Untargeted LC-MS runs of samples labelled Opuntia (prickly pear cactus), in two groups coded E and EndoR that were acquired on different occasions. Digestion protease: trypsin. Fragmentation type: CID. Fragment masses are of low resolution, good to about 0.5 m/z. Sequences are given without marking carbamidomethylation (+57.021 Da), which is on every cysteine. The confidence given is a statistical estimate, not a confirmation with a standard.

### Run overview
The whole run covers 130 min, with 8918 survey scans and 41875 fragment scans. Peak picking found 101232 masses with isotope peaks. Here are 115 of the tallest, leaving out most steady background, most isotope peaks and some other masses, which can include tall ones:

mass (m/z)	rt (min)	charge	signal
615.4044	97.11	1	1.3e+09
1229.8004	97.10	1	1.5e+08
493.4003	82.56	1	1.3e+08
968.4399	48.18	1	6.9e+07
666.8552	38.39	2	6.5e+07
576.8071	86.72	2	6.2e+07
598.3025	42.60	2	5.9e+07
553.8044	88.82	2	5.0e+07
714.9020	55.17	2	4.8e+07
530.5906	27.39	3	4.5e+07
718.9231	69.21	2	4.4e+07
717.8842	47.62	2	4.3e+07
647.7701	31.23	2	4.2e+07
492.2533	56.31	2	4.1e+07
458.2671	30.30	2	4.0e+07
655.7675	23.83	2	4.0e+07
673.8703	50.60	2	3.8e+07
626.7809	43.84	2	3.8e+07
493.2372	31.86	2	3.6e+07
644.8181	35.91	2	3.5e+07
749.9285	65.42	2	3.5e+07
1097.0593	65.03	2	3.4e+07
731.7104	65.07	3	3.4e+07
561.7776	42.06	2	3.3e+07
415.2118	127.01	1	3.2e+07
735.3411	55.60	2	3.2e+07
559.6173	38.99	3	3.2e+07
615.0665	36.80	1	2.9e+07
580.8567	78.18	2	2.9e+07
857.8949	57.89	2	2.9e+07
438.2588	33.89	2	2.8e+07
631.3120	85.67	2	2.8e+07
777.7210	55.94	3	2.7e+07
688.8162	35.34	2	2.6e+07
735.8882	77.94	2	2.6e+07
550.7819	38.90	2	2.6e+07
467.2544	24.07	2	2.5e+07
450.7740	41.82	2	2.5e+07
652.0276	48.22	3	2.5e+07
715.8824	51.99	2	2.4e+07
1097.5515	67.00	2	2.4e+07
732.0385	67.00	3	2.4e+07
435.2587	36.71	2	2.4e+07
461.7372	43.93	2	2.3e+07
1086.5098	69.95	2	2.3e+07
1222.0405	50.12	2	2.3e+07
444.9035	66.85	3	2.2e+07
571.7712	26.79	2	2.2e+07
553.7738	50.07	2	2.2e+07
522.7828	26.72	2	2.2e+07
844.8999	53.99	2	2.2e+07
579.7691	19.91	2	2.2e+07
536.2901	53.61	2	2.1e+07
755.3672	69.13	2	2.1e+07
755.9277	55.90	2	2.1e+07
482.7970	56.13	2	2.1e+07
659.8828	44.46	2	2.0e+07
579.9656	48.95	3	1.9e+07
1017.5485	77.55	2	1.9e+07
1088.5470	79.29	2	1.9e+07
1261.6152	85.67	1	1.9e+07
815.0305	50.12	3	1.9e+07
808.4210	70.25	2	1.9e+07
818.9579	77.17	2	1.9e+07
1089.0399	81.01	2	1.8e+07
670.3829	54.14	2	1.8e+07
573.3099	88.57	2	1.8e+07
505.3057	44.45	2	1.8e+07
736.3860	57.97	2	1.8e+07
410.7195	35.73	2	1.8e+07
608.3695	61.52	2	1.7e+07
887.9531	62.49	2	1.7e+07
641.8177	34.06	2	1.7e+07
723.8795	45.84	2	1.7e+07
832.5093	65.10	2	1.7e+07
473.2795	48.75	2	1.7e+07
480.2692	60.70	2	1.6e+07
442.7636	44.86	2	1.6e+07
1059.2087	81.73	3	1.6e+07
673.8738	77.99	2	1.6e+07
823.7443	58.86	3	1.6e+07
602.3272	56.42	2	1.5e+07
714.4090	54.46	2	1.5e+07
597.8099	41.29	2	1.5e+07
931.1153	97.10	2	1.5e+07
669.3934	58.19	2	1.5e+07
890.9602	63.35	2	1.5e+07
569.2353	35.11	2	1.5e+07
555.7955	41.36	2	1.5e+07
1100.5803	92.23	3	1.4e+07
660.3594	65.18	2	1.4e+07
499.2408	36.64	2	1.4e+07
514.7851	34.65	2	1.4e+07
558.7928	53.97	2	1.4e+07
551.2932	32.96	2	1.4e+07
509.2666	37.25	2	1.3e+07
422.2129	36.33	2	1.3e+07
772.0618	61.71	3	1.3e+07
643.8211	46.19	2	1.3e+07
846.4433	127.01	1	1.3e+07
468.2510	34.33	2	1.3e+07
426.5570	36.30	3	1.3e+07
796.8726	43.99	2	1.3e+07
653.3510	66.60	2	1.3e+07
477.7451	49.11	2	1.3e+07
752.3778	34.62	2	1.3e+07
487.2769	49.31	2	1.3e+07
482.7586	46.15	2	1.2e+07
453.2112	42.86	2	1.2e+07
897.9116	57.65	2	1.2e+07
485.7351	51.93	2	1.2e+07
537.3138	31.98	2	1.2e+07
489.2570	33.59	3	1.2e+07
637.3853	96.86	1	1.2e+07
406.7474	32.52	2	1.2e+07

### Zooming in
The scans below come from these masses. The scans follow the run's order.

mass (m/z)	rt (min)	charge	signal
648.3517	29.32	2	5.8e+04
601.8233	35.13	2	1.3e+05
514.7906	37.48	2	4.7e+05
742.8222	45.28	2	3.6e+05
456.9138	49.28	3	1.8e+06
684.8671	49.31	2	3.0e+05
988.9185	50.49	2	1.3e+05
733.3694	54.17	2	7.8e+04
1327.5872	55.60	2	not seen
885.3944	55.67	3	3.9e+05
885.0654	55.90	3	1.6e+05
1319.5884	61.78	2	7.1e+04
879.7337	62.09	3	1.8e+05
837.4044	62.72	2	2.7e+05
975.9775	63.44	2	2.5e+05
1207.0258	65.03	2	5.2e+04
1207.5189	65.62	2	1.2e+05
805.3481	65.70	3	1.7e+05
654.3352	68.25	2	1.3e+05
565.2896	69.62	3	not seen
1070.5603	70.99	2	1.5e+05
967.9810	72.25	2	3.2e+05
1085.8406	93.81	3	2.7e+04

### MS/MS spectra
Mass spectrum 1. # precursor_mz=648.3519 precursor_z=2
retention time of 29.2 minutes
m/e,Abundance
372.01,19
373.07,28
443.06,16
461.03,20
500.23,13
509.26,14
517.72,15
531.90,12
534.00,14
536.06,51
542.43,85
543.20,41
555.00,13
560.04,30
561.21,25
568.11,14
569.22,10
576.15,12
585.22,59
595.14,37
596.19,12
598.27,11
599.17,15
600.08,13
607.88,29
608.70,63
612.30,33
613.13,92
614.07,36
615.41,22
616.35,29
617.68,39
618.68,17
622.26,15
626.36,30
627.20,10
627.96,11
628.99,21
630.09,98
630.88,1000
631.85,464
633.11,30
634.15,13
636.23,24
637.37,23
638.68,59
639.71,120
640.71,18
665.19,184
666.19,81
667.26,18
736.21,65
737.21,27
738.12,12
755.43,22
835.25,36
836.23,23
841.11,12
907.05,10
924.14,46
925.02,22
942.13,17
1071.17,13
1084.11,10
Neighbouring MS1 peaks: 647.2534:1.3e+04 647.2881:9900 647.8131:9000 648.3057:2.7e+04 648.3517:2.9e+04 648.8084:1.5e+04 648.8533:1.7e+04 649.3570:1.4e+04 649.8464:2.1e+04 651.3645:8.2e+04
Fragment assignments: 373.07 is b4-NH3, 560.04 is b6, 613.13 is b7-H2O, 665.19 is y6, 666.19 is y6 isotope, 736.21 is y7, 737.21 is y7 isotope, 835.25 is y8, 836.23 is y8 isotope
Peptide: SSQSAVAPPPNLK (prob. 55%)

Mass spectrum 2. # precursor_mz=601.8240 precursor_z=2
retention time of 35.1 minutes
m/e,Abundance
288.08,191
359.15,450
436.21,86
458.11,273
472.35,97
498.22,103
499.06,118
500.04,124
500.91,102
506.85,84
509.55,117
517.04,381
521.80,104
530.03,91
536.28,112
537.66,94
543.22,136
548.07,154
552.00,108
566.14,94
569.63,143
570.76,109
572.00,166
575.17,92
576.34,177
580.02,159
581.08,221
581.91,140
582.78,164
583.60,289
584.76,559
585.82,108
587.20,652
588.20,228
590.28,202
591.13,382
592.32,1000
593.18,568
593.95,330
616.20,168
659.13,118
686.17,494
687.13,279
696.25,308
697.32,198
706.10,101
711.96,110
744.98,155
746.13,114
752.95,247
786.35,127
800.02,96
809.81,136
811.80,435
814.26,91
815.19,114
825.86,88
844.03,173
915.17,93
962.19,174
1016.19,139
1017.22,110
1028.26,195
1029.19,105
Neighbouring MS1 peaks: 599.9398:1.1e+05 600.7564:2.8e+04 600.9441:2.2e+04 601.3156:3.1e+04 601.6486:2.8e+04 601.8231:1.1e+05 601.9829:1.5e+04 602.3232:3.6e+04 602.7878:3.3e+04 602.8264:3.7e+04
Fragment assignments: 288.08 is y2, 359.15 is y3, 458.11 is y4, 499.06 is b5-H2O, 517.04 is b5, 587.20 is y5, 588.20 is y5 isotope, 592.32 is p-H2O²⁺, 616.20 is b6, 686.17 is y6, 687.13 is y6 isotope, 744.98 is b7, 814.26 is y7, 915.17 is b9, 1016.19 is y9, 1017.22 is y9 isotope, 1028.26 is b10, 1029.19 is b10 isotope
Peptide: VSDSQVEVAIR (prob. 99%)

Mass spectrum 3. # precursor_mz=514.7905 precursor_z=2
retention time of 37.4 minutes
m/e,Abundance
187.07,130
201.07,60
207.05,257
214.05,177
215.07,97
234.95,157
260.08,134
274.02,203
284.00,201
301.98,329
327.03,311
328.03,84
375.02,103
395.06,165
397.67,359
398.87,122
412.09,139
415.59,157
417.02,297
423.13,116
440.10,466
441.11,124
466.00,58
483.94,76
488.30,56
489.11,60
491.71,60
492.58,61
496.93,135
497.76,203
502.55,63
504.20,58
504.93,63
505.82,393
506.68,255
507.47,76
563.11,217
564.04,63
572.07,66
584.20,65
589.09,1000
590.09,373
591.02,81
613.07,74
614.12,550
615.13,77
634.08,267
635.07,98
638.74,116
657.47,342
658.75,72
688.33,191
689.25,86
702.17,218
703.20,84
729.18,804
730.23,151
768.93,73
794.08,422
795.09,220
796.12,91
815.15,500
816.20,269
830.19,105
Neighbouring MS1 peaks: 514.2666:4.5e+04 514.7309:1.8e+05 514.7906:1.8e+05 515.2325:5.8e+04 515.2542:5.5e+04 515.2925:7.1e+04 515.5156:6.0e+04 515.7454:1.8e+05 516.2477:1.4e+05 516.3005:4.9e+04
Fragment assignments: 214.05 is b2, 327.03 is b3, 412.09 is a4, 423.13 is b4-NH3, 440.10 is b4, 441.11 is b4 isotope, 505.82 is p-H2O²⁺, 572.07 is y5-NH3, 589.09 is y5, 590.09 is y5 isotope, 702.17 is y6, 703.20 is y6 isotope, 815.15 is y7, 816.20 is y7 isotope
Peptide: VNLLPTSER (prob. 95%)

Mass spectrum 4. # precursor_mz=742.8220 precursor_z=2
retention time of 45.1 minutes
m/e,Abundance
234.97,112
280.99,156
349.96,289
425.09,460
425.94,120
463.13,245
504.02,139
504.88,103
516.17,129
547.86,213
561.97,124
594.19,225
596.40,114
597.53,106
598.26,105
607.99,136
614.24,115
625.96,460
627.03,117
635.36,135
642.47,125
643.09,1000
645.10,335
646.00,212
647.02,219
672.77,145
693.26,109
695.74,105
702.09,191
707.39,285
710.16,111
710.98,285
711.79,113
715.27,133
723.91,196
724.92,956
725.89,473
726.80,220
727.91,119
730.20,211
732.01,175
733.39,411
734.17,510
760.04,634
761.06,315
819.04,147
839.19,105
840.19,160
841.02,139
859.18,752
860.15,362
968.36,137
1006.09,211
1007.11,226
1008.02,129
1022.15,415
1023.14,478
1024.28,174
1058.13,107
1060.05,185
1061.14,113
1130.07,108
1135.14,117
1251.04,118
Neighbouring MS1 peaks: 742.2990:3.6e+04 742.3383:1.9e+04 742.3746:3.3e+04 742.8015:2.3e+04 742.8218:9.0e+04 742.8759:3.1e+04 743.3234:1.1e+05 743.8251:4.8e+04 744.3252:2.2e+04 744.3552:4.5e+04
Fragment assignments: 234.97 is b2, 349.96 is b3, 425.09 is y3, 425.94 is y3 isotope, 463.13 is b4, 607.99 is b5-H2O, 625.96 is b5, 627.03 is b5 isotope, 645.10 is y5, 724.92 is b6, 725.89 is b6 isotope, 733.39 is p-H2O²⁺, 760.04 is y6, 761.06 is y6 isotope, 840.19 is b7, 859.18 is y7, 860.15 is y7 isotope, 1022.15 is y8, 1060.05 is b9, 1061.14 is b9 isotope
Peptide: M[Oxidation]SDLYVDGYSYR (prob. 99%)

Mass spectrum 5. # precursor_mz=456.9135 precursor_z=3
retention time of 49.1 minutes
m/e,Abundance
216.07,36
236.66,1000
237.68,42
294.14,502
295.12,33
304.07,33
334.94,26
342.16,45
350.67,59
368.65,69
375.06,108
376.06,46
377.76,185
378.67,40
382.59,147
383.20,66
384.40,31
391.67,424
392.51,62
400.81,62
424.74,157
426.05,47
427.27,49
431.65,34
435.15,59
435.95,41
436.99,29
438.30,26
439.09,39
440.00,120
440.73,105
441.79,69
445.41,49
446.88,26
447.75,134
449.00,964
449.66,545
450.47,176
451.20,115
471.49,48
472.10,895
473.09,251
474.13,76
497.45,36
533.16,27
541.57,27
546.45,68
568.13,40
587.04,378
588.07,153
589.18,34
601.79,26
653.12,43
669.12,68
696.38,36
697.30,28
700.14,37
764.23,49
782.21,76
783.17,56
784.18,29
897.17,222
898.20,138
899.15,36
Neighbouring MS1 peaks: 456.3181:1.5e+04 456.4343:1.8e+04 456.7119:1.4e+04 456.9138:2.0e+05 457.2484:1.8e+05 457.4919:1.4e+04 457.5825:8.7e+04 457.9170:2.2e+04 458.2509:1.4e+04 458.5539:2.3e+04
Fragment assignments: 236.66 is y4²⁺, 294.14 is y5²⁺, 304.07 is y2, 334.94 is b6²⁺, 350.67 is y6²⁺, 375.06 is y3, 382.59 is b7-H2O²⁺, 391.67 is b7²⁺, 440.00 is b8-H2O²⁺, 449.00 is b8²⁺, 472.10 is y4, 473.09 is y4 isotope, 533.16 is b10²⁺, 568.13 is b5, 587.04 is y5, 588.07 is y5 isotope, 669.12 is b6, 700.14 is y6, 764.23 is b7-H2O, 782.21 is b7, 897.17 is b8, 898.20 is b8 isotope
Peptide: AVHLFTLDPAER (prob. 98%)

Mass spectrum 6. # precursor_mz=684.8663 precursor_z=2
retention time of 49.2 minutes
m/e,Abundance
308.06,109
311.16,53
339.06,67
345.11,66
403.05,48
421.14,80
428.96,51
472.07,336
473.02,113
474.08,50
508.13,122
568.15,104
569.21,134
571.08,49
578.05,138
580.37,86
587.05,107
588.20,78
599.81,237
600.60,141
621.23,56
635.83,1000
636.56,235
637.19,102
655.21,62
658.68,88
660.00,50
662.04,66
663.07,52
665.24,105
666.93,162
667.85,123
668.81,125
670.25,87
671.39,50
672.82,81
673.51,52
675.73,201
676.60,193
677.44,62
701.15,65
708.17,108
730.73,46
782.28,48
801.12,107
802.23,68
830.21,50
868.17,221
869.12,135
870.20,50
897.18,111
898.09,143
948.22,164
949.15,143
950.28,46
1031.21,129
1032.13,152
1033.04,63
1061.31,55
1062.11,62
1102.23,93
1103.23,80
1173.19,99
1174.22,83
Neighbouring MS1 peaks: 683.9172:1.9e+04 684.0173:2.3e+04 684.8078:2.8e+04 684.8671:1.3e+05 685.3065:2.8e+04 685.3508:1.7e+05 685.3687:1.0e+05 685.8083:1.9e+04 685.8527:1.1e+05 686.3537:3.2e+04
The same neutral mass as scan 5, in a different charge state and at about the same time. Recurring here: that scan's b5, b7, b8, y4 and y5.
Fragment assignments: 308.06 is b3, 403.05 is b4-H2O, 421.14 is b4, 472.07 is y4, 473.02 is y4 isotope, 568.15 is b5, 587.05 is y5, 599.81 is y10²⁺, 675.73 is p-H2O²⁺, 782.28 is b7, 801.12 is y7, 802.23 is y7 isotope, 897.18 is b8, 948.22 is y8, 1061.31 is y9
Peptide: AVHLFTLDPAER (prob. 98%)

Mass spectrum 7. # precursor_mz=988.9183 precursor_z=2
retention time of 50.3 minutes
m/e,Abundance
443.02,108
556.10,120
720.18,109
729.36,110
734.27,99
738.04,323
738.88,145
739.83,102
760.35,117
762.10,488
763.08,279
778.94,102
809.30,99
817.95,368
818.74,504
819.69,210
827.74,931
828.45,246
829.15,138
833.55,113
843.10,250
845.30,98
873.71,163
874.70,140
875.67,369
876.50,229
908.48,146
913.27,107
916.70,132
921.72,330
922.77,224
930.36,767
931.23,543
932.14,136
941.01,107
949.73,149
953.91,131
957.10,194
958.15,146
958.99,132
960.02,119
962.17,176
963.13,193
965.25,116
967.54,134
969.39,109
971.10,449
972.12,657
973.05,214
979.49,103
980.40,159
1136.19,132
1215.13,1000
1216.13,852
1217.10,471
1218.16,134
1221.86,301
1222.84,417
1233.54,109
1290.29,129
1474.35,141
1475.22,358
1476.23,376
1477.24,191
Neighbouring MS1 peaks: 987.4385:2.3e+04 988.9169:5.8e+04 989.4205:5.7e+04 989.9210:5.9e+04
Fragment assignments: 738.04 is y12²⁺, 762.10 is b6, 763.08 is b6 isotope, 817.95 is y13²⁺, 843.10 is y7, 875.67 is y14²⁺, 930.36 is b15²⁺, 979.49 is p-H2O²⁺, 1215.13 is y10, 1216.13 is y10 isotope, 1475.22 is y12, 1476.23 is y12 isotope
Peptide: LIDCPYPCDNSCHNLV (prob. 99%)

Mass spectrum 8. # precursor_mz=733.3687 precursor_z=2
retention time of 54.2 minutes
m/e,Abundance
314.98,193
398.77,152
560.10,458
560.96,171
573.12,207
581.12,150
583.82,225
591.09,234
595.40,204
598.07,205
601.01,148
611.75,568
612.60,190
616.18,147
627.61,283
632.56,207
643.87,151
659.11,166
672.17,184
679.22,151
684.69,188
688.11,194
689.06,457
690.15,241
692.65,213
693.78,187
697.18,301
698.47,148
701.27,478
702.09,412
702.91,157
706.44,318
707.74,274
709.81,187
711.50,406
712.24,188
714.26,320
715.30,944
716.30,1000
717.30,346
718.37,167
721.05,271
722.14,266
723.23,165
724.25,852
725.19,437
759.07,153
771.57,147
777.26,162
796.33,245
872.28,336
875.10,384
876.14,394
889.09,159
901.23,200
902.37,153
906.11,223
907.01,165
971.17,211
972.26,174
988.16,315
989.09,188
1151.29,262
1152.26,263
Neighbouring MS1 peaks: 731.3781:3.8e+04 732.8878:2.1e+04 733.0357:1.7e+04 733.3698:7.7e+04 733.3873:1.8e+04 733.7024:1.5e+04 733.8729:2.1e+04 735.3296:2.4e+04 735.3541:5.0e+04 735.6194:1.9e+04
Fragment assignments: 314.98 is b3, 560.10 is y6, 560.96 is y6 isotope, 573.12 is b5-H2O, 591.09 is b5, 632.56 is y11²⁺, 689.06 is y7, 690.15 is y7 isotope, 724.25 is p-H2O²⁺, 759.07 is b6-H2O, 777.26 is b6, 875.10 is y8, 889.09 is b7-NH3, 906.11 is b7, 907.01 is b7 isotope, 988.16 is y9, 989.09 is y9 isotope, 1151.29 is y10
Peptide: NSIYLWEPASGTK (prob. 99%)

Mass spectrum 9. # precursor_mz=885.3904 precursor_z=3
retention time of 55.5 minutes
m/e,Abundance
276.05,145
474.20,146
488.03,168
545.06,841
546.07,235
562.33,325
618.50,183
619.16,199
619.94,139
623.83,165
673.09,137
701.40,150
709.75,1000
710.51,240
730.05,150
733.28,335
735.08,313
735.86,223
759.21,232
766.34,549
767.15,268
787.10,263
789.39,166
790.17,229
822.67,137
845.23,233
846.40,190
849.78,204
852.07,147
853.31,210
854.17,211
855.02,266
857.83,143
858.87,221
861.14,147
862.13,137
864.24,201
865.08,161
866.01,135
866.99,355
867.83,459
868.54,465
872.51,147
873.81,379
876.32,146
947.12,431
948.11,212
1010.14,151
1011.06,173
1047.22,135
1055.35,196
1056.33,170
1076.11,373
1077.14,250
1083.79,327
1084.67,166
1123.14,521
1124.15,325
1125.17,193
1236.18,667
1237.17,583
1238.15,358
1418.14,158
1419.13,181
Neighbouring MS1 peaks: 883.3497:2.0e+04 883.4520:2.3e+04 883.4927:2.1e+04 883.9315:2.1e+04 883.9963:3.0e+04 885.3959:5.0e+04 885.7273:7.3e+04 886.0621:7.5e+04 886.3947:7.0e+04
Fragment assignments: 276.05 is y2, 474.20 is y9²⁺, 488.03 is y4 or b5, 545.06 is y5, 546.07 is y5 isotope, 623.83 is y12²⁺, 673.09 is y6, 709.75 is y14²⁺, 730.05 is y7, 733.28 is b14²⁺, 766.34 is y15²⁺, 787.10 is y8, 822.67 is y16²⁺, 845.23 is b16-H2O²⁺, 854.17 is b16²⁺, 947.12 is y9, 948.11 is y9 isotope, 1010.14 is b9 or y19²⁺, 1055.35 is b20²⁺, 1076.11 is y10, 1077.14 is y10 isotope, 1083.79 is y20²⁺ or b21²⁺, 1123.14 is b10, 1124.15 is b10 isotope, 1236.18 is b11, 1237.17 is b11 isotope, 1418.14 is y14
Peptide: LPGYGM[Oxidation]CTNIIN[Deamidated]GGLECGGQGPDTR (prob. 90%)

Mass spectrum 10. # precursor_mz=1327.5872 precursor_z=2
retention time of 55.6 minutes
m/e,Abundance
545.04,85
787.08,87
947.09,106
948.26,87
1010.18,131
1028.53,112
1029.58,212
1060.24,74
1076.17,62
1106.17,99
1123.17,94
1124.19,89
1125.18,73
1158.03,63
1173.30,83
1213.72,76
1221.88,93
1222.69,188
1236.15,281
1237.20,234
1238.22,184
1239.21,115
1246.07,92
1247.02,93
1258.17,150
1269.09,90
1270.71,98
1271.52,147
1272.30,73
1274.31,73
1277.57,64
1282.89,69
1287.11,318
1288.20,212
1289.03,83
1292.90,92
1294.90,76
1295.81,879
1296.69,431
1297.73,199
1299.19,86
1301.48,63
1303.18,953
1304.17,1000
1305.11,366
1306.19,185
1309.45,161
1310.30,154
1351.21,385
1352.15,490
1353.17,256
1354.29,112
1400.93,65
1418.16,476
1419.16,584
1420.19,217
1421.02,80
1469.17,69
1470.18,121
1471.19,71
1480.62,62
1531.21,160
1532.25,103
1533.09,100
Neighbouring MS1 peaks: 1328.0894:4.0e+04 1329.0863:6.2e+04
Fragment assignments: no assignments
Peptide: none found

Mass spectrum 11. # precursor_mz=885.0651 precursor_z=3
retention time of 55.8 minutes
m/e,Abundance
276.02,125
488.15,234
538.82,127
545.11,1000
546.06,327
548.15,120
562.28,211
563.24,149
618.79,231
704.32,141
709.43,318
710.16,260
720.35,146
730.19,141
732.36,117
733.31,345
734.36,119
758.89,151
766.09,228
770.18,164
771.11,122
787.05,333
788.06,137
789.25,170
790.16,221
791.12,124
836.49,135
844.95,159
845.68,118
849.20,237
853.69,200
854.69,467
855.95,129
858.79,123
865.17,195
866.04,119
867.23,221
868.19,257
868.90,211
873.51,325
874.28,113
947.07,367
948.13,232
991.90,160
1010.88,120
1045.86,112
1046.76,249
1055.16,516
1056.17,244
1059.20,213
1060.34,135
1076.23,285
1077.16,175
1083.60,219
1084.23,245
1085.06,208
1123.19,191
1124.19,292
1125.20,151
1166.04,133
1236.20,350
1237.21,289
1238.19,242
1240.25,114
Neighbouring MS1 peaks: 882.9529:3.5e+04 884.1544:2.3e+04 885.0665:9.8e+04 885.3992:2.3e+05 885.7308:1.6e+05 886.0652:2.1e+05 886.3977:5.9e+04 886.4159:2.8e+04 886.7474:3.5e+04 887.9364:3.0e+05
Relative to scan 9, this peptide measures about 0.98 Da lighter. The peaks in common include that scan's y2, y5, y7, y8, y9, y10, y14²⁺ and y15²⁺.
Fragment assignments: 276.02 is y2, 488.15 is y4 or b5, 538.82 is y10²⁺, 545.11 is y5, 546.06 is y5 isotope, 704.32 is b13²⁺, 709.43 is y14²⁺, 730.19 is y7, 733.31 is b14²⁺, 766.09 is y15²⁺, 770.18 is y8-NH3, 787.05 is y8, 788.06 is y8 isotope, 789.25 is b15²⁺, 844.95 is b16-H2O²⁺, 853.69 is b16²⁺, 947.07 is y9, 948.13 is y9 isotope, 1055.16 is b20²⁺, 1059.20 is y10-NH3, 1060.34 is y10-NH3 isotope, 1076.23 is y10, 1077.16 is y10 isotope, 1083.60 is y20²⁺ or b21²⁺, 1236.20 is b11, 1237.21 is b11 isotope, 1240.25 is b24²⁺
Peptide: LPGYGM[Oxidation]CTNIINGGLECGGQGPDTR (prob. 90%)

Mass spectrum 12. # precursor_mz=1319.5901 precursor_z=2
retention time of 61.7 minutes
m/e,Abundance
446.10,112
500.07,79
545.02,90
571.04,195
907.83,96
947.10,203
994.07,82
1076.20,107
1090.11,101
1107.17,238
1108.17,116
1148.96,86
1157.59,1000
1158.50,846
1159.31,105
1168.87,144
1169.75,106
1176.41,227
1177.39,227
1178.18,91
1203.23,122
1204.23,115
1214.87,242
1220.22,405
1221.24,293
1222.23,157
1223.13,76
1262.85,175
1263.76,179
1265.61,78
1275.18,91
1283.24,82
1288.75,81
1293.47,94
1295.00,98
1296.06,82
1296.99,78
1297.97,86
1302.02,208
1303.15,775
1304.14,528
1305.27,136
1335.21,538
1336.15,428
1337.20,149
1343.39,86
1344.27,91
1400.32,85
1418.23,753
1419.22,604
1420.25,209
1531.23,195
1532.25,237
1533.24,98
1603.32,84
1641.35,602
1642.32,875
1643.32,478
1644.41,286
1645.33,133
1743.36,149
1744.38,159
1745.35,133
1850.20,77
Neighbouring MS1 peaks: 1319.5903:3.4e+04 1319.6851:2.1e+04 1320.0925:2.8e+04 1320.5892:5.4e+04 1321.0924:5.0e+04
Relative to scan 9, the neutral mass is about 15.98 Da lighter. Shared peaks include that scan's y5, y9, y10 and y14. Shifted by that mass: that scan's b10 to 1107.17, b11 to 1220.22.
Fragment assignments: 545.02 is y5, 947.10 is y9, 994.07 is b9, 1076.20 is y10, 1090.11 is b10-NH3, 1107.17 is b10, 1108.17 is b10 isotope, 1203.23 is b11-NH3, 1204.23 is b11-NH3 isotope, 1220.22 is b11, 1221.24 is b11 isotope, 1262.85 is y24²⁺, 1303.15 is y13, 1304.14 is y13 isotope, 1335.21 is b12, 1336.15 is b12 isotope, 1400.32 is y14-H2O, 1418.23 is y14, 1419.22 is y14 isotope, 1531.23 is y15, 1644.41 is y16, 1645.33 is y16 isotope
Peptide: LPGYGMCTNIIN[Deamidated]GGLECGGQGPDTR (prob. 50%)

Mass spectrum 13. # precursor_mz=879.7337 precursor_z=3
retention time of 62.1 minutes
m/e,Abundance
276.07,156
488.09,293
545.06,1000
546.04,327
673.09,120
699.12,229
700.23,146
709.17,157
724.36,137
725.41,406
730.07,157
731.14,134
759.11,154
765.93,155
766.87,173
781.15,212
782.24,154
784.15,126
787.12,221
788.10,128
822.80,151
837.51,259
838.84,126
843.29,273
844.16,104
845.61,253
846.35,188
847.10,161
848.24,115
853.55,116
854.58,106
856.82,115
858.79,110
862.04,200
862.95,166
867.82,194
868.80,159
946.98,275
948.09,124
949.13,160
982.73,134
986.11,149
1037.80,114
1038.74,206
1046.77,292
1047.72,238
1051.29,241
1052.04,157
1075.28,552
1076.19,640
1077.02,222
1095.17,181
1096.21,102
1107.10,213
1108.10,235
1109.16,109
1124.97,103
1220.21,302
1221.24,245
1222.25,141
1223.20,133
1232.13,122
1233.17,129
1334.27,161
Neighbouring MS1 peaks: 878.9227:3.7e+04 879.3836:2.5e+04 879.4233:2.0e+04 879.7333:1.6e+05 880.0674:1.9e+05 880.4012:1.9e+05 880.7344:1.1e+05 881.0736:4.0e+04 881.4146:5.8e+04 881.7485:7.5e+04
Relative to scan 11, the neutral mass is about 15.99 Da lighter. Recurring here: scan 11's y2, y5, y7, y8, y9, y10, y14²⁺ and y15²⁺. Moved by the same mass, divided by the ion's charge: that scan's b11 to 1220.21, b15²⁺ to 781.15, b16²⁺ to 845.61, b20²⁺ to 1046.77, b24²⁺ to 1232.13.
Fragment assignments: 276.07 is y2, 488.09 is y4 or b5, 545.06 is y5, 546.04 is y5 isotope, 673.09 is y6, 709.17 is y14²⁺, 730.07 is y7, 765.93 is y15²⁺, 781.15 is b15²⁺, 787.12 is y8, 788.10 is y8 isotope, 845.61 is b16²⁺, 862.04 is b8-H2O, 946.98 is y9, 948.09 is y9 isotope, 982.73 is b19²⁺, 1037.80 is b20-H2O²⁺, 1046.77 is b20²⁺, 1075.28 is y20²⁺ or b21²⁺, 1076.19 is y10, 1077.02 is y10 isotope, 1107.10 is b10, 1220.21 is b11, 1221.24 is b11 isotope, 1232.13 is b24²⁺, 1334.27 is b12
Peptide: LPGYGMCTNIINGGLECGGQGPDTR (prob. 99%)

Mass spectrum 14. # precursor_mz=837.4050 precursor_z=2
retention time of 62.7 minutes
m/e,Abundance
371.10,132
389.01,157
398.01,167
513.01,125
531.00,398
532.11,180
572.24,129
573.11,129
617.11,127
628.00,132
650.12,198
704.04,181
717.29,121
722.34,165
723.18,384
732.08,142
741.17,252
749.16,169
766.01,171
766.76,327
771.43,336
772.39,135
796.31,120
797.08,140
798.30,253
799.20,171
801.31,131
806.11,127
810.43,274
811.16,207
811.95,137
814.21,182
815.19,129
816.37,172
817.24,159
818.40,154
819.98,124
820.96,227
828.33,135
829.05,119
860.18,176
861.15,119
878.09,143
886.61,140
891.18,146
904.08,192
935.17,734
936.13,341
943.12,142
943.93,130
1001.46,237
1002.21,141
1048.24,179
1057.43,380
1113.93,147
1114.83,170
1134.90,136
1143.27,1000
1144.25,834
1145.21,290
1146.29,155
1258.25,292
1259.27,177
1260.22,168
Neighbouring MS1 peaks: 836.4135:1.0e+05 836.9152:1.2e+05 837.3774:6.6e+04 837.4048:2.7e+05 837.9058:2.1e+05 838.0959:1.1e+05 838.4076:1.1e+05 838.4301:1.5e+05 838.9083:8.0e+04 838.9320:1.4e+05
Fragment assignments: 398.01 is b4-H2O, 513.01 is b5-H2O, 531.00 is b5, 532.11 is b5 isotope, 572.24 is y10²⁺, 617.11 is y5, 628.00 is b6, 723.18 is y12²⁺, 732.08 is y6, 766.76 is y13²⁺, 814.21 is b8, 828.33 is p-H2O²⁺, 860.18 is y7, 861.15 is y7 isotope, 1057.43 is b10, 1143.27 is y10, 1144.25 is y10 isotope, 1258.25 is y11, 1259.27 is y11 isotope
Peptide: AASWDPSVQDLEDIK (prob. 99%)

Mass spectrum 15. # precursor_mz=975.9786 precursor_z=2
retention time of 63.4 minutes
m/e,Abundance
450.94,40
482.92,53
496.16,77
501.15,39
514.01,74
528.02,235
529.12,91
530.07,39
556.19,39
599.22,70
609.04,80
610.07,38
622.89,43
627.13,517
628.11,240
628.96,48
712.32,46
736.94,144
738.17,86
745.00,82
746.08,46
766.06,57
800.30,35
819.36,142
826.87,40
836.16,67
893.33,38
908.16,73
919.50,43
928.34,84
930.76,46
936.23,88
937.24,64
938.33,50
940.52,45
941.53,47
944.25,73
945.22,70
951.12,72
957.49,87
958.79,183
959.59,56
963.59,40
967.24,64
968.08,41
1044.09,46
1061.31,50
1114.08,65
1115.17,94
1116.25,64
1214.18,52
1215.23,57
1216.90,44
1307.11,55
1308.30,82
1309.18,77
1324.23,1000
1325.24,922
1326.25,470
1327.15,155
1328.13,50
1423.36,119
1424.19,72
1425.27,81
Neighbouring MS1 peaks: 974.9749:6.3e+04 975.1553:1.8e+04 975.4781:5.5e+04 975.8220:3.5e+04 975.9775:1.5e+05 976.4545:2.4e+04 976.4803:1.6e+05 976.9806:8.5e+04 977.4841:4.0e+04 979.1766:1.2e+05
Fragment assignments: 450.94 is y3, 528.02 is b5, 529.12 is b5 isotope, 736.94 is y6, 836.16 is y7, 1114.08 is y9, 1115.17 is b10, 1116.25 is b10 isotope, 1423.36 is y12, 1424.19 is y12 isotope
Peptide: ADIEVIPVDYVNTAM[Oxidation]ER (prob. 90%)

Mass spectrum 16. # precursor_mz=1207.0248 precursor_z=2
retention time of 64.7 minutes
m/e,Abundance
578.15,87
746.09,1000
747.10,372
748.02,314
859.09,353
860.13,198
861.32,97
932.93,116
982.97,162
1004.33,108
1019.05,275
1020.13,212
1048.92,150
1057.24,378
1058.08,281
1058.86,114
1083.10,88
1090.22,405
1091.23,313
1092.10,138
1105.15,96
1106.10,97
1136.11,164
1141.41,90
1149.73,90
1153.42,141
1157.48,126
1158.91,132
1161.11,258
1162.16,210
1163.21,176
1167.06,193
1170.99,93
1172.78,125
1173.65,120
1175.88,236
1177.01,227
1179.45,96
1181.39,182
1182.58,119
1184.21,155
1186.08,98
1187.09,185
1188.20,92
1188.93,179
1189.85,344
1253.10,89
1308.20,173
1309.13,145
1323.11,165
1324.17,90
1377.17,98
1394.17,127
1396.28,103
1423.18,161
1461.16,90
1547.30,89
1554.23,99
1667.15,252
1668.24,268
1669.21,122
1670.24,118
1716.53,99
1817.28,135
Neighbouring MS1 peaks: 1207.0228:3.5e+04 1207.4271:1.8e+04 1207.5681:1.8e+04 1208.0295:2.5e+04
Fragment assignments: 578.15 is y4, 746.09 is y6, 747.10 is y6 isotope, 859.09 is y7, 860.13 is y7 isotope, 1019.05 is y8, 1020.13 is y8 isotope, 1057.24 is y18²⁺, 1090.22 is y9, 1091.23 is y9 isotope, 1105.15 is b10, 1161.11 is y10, 1162.16 is y10 isotope, 1308.20 is y11, 1309.13 is y11 isotope, 1323.11 is b12, 1324.17 is b12 isotope, 1394.17 is b13, 1423.18 is y12, 1554.23 is b14
Peptide: LGEPAETYEDFAACLPANECR (prob. 99%)

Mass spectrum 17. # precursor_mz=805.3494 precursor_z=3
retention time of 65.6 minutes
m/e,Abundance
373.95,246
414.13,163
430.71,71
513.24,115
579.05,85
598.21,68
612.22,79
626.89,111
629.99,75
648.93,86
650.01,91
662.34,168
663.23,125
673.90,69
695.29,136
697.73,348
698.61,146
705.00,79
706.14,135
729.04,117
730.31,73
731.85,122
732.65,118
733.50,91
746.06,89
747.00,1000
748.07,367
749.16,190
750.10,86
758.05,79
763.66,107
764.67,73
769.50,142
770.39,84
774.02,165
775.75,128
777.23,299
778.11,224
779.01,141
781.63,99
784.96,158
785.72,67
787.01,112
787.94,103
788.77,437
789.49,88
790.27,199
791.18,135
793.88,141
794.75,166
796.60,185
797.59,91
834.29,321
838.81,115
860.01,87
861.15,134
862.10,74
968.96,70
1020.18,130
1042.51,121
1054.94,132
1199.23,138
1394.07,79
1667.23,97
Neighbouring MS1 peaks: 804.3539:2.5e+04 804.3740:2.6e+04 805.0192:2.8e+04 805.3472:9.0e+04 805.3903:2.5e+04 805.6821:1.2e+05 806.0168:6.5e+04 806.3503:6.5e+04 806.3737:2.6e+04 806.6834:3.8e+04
Fragment assignments: 373.95 is y6²⁺, 430.71 is y7²⁺, 579.05 is y4, 626.89 is b11²⁺, 650.01 is y5, 662.34 is b12²⁺, 697.73 is b13²⁺, 729.04 is y6-H2O, 747.00 is y6, 748.07 is y6 isotope, 777.23 is y13²⁺, 834.29 is b15²⁺, 860.01 is y7, 861.15 is b8, 862.10 is b8 isotope, 1020.18 is y8
Peptide: LGEPAETYEDFAACLPAN[Deamidated]ECR (prob. 85%)

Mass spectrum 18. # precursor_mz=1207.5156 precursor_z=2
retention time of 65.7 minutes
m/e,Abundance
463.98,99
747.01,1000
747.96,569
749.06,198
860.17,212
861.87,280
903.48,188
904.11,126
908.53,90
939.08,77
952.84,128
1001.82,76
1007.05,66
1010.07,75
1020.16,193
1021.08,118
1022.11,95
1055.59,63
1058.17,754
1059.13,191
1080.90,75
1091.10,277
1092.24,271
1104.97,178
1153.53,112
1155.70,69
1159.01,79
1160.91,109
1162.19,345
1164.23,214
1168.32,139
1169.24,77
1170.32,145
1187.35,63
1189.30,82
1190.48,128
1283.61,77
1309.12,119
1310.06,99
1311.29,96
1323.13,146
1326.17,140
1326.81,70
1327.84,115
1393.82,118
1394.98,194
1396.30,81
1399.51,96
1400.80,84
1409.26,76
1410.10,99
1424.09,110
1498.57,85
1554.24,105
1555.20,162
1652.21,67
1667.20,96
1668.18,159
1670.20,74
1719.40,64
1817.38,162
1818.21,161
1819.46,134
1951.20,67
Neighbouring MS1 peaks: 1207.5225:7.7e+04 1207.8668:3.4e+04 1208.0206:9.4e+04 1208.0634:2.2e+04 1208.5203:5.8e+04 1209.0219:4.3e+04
The same neutral mass as scan 17, at another charge and at about the same time. Shared peaks include that scan's y6, y7 and y8.
Fragment assignments: 463.98 is y3, 747.01 is y6, 747.96 is y6 isotope, 860.17 is y7, 1020.16 is y8, 1021.08 is y8 isotope, 1058.17 is y18²⁺, 1091.10 is y9, 1162.19 is y10, 1309.12 is y11, 1310.06 is y11 isotope, 1323.13 is b12, 1554.24 is b14, 1817.38 is y15, 1818.21 is y15 isotope
Peptide: LGEPAETYEDFAACLPAN[Deamidated]ECR (prob. 95%)

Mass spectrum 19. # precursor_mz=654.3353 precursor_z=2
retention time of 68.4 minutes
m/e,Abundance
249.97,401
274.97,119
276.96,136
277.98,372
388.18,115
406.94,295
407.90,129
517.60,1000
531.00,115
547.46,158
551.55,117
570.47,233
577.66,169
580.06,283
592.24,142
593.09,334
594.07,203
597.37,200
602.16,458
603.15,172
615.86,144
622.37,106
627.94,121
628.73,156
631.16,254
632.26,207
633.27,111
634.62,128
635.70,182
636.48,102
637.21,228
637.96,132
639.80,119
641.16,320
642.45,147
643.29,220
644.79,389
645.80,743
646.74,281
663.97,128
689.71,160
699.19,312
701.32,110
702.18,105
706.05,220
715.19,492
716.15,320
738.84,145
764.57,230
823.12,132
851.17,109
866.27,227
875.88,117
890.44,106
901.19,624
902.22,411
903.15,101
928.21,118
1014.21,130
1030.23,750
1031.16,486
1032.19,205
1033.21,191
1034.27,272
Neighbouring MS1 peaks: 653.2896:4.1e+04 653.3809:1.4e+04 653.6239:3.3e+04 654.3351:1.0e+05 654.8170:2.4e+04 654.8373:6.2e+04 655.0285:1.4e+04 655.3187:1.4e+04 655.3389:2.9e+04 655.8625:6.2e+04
Fragment assignments: 249.97 is a2, 274.97 is y3, 277.98 is b2, 388.18 is y4, 406.94 is b3, 593.09 is b4, 597.37 is y10²⁺, 602.16 is y6, 603.15 is y6 isotope, 706.05 is b5, 715.19 is y7, 901.19 is y8, 902.22 is y8 isotope, 1030.23 is y9, 1031.16 is y9 isotope
Peptide: NYEWIDVLGAK (prob. 99%)

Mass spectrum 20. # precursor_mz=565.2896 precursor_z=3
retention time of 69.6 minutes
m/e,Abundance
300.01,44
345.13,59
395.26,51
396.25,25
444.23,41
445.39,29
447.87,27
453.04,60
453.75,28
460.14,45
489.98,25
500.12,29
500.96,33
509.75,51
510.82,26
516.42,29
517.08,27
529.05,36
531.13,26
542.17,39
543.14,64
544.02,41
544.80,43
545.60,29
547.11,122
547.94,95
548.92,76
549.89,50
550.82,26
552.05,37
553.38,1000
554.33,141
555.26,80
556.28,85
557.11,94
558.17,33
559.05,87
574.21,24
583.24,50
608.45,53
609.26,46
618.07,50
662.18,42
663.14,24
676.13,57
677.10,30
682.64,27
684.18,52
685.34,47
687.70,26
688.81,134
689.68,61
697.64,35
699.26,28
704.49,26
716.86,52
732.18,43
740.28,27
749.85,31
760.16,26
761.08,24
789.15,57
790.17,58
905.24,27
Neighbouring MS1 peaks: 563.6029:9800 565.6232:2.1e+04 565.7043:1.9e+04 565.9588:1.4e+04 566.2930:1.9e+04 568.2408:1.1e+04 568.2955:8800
Fragment assignments: 300.01 is b2, 345.13 is y3, 460.14 is y4, 529.05 is b4, 662.18 is y6, 676.13 is b5, 677.10 is b5 isotope, 688.81 is y12-H2O²⁺, 790.17 is y7, 905.24 is y8
Peptide: IWTQFLDQTTDGLR (prob. 99%)

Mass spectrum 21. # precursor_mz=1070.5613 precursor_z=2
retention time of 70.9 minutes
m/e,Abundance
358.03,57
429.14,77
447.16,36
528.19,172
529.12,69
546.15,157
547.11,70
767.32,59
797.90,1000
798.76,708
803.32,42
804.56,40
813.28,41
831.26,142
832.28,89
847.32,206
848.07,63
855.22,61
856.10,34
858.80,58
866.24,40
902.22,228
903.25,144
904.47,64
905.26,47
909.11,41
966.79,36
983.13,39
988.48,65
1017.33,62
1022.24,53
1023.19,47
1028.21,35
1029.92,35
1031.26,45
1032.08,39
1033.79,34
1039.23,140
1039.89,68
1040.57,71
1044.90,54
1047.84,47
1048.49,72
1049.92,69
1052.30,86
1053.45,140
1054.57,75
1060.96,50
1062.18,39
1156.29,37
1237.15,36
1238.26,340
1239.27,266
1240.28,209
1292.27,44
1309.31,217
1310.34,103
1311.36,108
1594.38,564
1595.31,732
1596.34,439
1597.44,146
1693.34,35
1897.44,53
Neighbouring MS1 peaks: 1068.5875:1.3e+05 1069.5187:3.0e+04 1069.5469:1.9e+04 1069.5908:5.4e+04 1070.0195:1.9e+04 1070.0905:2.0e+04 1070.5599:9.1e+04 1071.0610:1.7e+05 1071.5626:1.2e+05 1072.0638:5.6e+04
Fragment assignments: 358.03 is y3, 429.14 is b4-H2O, 447.16 is b4, 528.19 is b5-H2O, 529.12 is b5-H2O isotope, 546.15 is b5, 547.11 is b5 isotope, 797.90 is y15²⁺, 803.32 is a8, 813.28 is b8-H2O, 831.26 is b8, 832.28 is b8 isotope, 847.32 is y16²⁺, 902.22 is b9, 903.25 is b9 isotope, 1028.21 is y9, 1238.26 is y11, 1239.27 is y11 isotope, 1292.27 is y12-NH3, 1309.31 is y12, 1310.34 is y12 isotope, 1594.38 is y15
Peptide: SVLFVPGMAPLNNEDVVNPK (prob. 90%)

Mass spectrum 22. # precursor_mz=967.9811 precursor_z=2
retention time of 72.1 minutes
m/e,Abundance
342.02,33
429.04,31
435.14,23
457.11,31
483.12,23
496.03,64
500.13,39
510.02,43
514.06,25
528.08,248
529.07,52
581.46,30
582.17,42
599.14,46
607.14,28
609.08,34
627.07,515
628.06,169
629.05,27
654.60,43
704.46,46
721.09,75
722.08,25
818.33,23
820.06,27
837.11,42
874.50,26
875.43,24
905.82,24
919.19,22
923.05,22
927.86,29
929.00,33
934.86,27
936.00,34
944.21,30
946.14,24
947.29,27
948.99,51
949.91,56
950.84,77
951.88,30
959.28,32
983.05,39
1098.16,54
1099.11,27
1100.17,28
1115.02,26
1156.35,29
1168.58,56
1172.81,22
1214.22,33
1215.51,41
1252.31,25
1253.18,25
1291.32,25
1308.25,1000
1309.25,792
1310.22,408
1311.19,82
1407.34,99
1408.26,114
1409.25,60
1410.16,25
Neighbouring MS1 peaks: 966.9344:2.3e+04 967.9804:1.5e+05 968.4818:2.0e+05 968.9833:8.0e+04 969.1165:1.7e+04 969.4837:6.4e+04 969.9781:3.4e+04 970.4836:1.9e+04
Compared with scan 15, this peptide measures about 16.00 Da lighter. Shared peaks include scan 15's b5. Moved by the same mass: scan 15's y6 to 721.09, y7 to 820.06, y9 to 1098.16, y12 to 1407.34.
Fragment assignments: 429.04 is b4, 500.13 is a5, 510.02 is b5-H2O, 528.08 is b5, 529.07 is b5 isotope, 607.14 is y5, 721.09 is y6, 722.08 is y6 isotope, 820.06 is y7, 837.11 is b8, 983.05 is y8, 1098.16 is y9, 1099.11 is y9 isotope, 1214.22 is b11, 1407.34 is y12
Peptide: ADIEVIPVDYVNTAMER (prob. 99%)

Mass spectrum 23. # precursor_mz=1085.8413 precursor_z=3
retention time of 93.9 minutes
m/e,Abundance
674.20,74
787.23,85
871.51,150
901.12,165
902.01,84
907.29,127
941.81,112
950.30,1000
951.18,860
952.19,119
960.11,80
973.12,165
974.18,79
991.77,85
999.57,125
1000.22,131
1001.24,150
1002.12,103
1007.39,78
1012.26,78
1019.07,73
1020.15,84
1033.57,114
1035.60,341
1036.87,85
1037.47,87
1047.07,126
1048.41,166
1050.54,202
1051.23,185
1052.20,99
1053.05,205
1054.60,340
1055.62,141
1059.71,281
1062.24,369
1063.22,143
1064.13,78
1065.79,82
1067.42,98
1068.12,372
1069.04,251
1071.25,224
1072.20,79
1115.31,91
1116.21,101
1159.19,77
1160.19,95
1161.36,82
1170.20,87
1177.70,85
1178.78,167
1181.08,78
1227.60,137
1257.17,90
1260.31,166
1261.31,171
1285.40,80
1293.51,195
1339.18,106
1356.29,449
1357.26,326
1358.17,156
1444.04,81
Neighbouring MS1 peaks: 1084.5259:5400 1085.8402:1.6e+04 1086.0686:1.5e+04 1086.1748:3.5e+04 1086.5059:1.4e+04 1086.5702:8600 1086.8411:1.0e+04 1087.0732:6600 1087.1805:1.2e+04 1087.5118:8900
Fragment assignments: 871.51 is y16²⁺, 901.12 is b8, 902.01 is b8 isotope, 950.30 is y18²⁺, 1000.22 is y19²⁺, 1035.60 is y20²⁺, 1037.47 is b20-H2O²⁺, 1051.23 is y10, 1052.20 is y10 isotope, 1071.25 is y21²⁺, 1115.31 is b10, 1177.70 is y23²⁺, 1227.60 is y24²⁺, 1257.17 is b12, 1293.51 is y12, 1356.29 is b13, 1357.26 is b13 isotope
Peptide: EVEDSELVDVAAVSAGNNYEIGNMIAEAMSK (prob. 90%)

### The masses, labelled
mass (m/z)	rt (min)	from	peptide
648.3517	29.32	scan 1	SSQSAVAPPPNLK (uncertain)
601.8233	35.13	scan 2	VSDSQVEVAIR
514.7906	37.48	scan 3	VNLLPTSER
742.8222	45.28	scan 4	M[Oxidation]SDLYVDGYSYR
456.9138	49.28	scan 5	AVHLFTLDPAER
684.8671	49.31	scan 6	AVHLFTLDPAER
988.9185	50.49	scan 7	LIDCPYPCDNSCHNLV
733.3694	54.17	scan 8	NSIYLWEPASGTK
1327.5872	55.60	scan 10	unknown
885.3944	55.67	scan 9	LPGYGM[Oxidation]CTNIIN[Deamidated]GGLECGGQGPDTR
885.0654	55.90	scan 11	LPGYGM[Oxidation]CTNIINGGLECGGQGPDTR
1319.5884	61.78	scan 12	LPGYGMCTNIIN[Deamidated]GGLECGGQGPDTR (uncertain)
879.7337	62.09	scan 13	LPGYGMCTNIINGGLECGGQGPDTR
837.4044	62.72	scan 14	AASWDPSVQDLEDIK
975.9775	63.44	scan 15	ADIEVIPVDYVNTAM[Oxidation]ER
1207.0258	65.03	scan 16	LGEPAETYEDFAACLPANECR
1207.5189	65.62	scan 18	LGEPAETYEDFAACLPAN[Deamidated]ECR
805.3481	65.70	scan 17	LGEPAETYEDFAACLPAN[Deamidated]ECR
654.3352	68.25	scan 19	NYEWIDVLGAK
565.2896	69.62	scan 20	IWTQFLDQTTDGLR
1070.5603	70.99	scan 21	SVLFVPGMAPLNNEDVVNPK
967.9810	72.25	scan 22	ADIEVIPVDYVNTAMER
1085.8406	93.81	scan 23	EVEDSELVDVAAVSAGNNYEIGNMIAEAMSK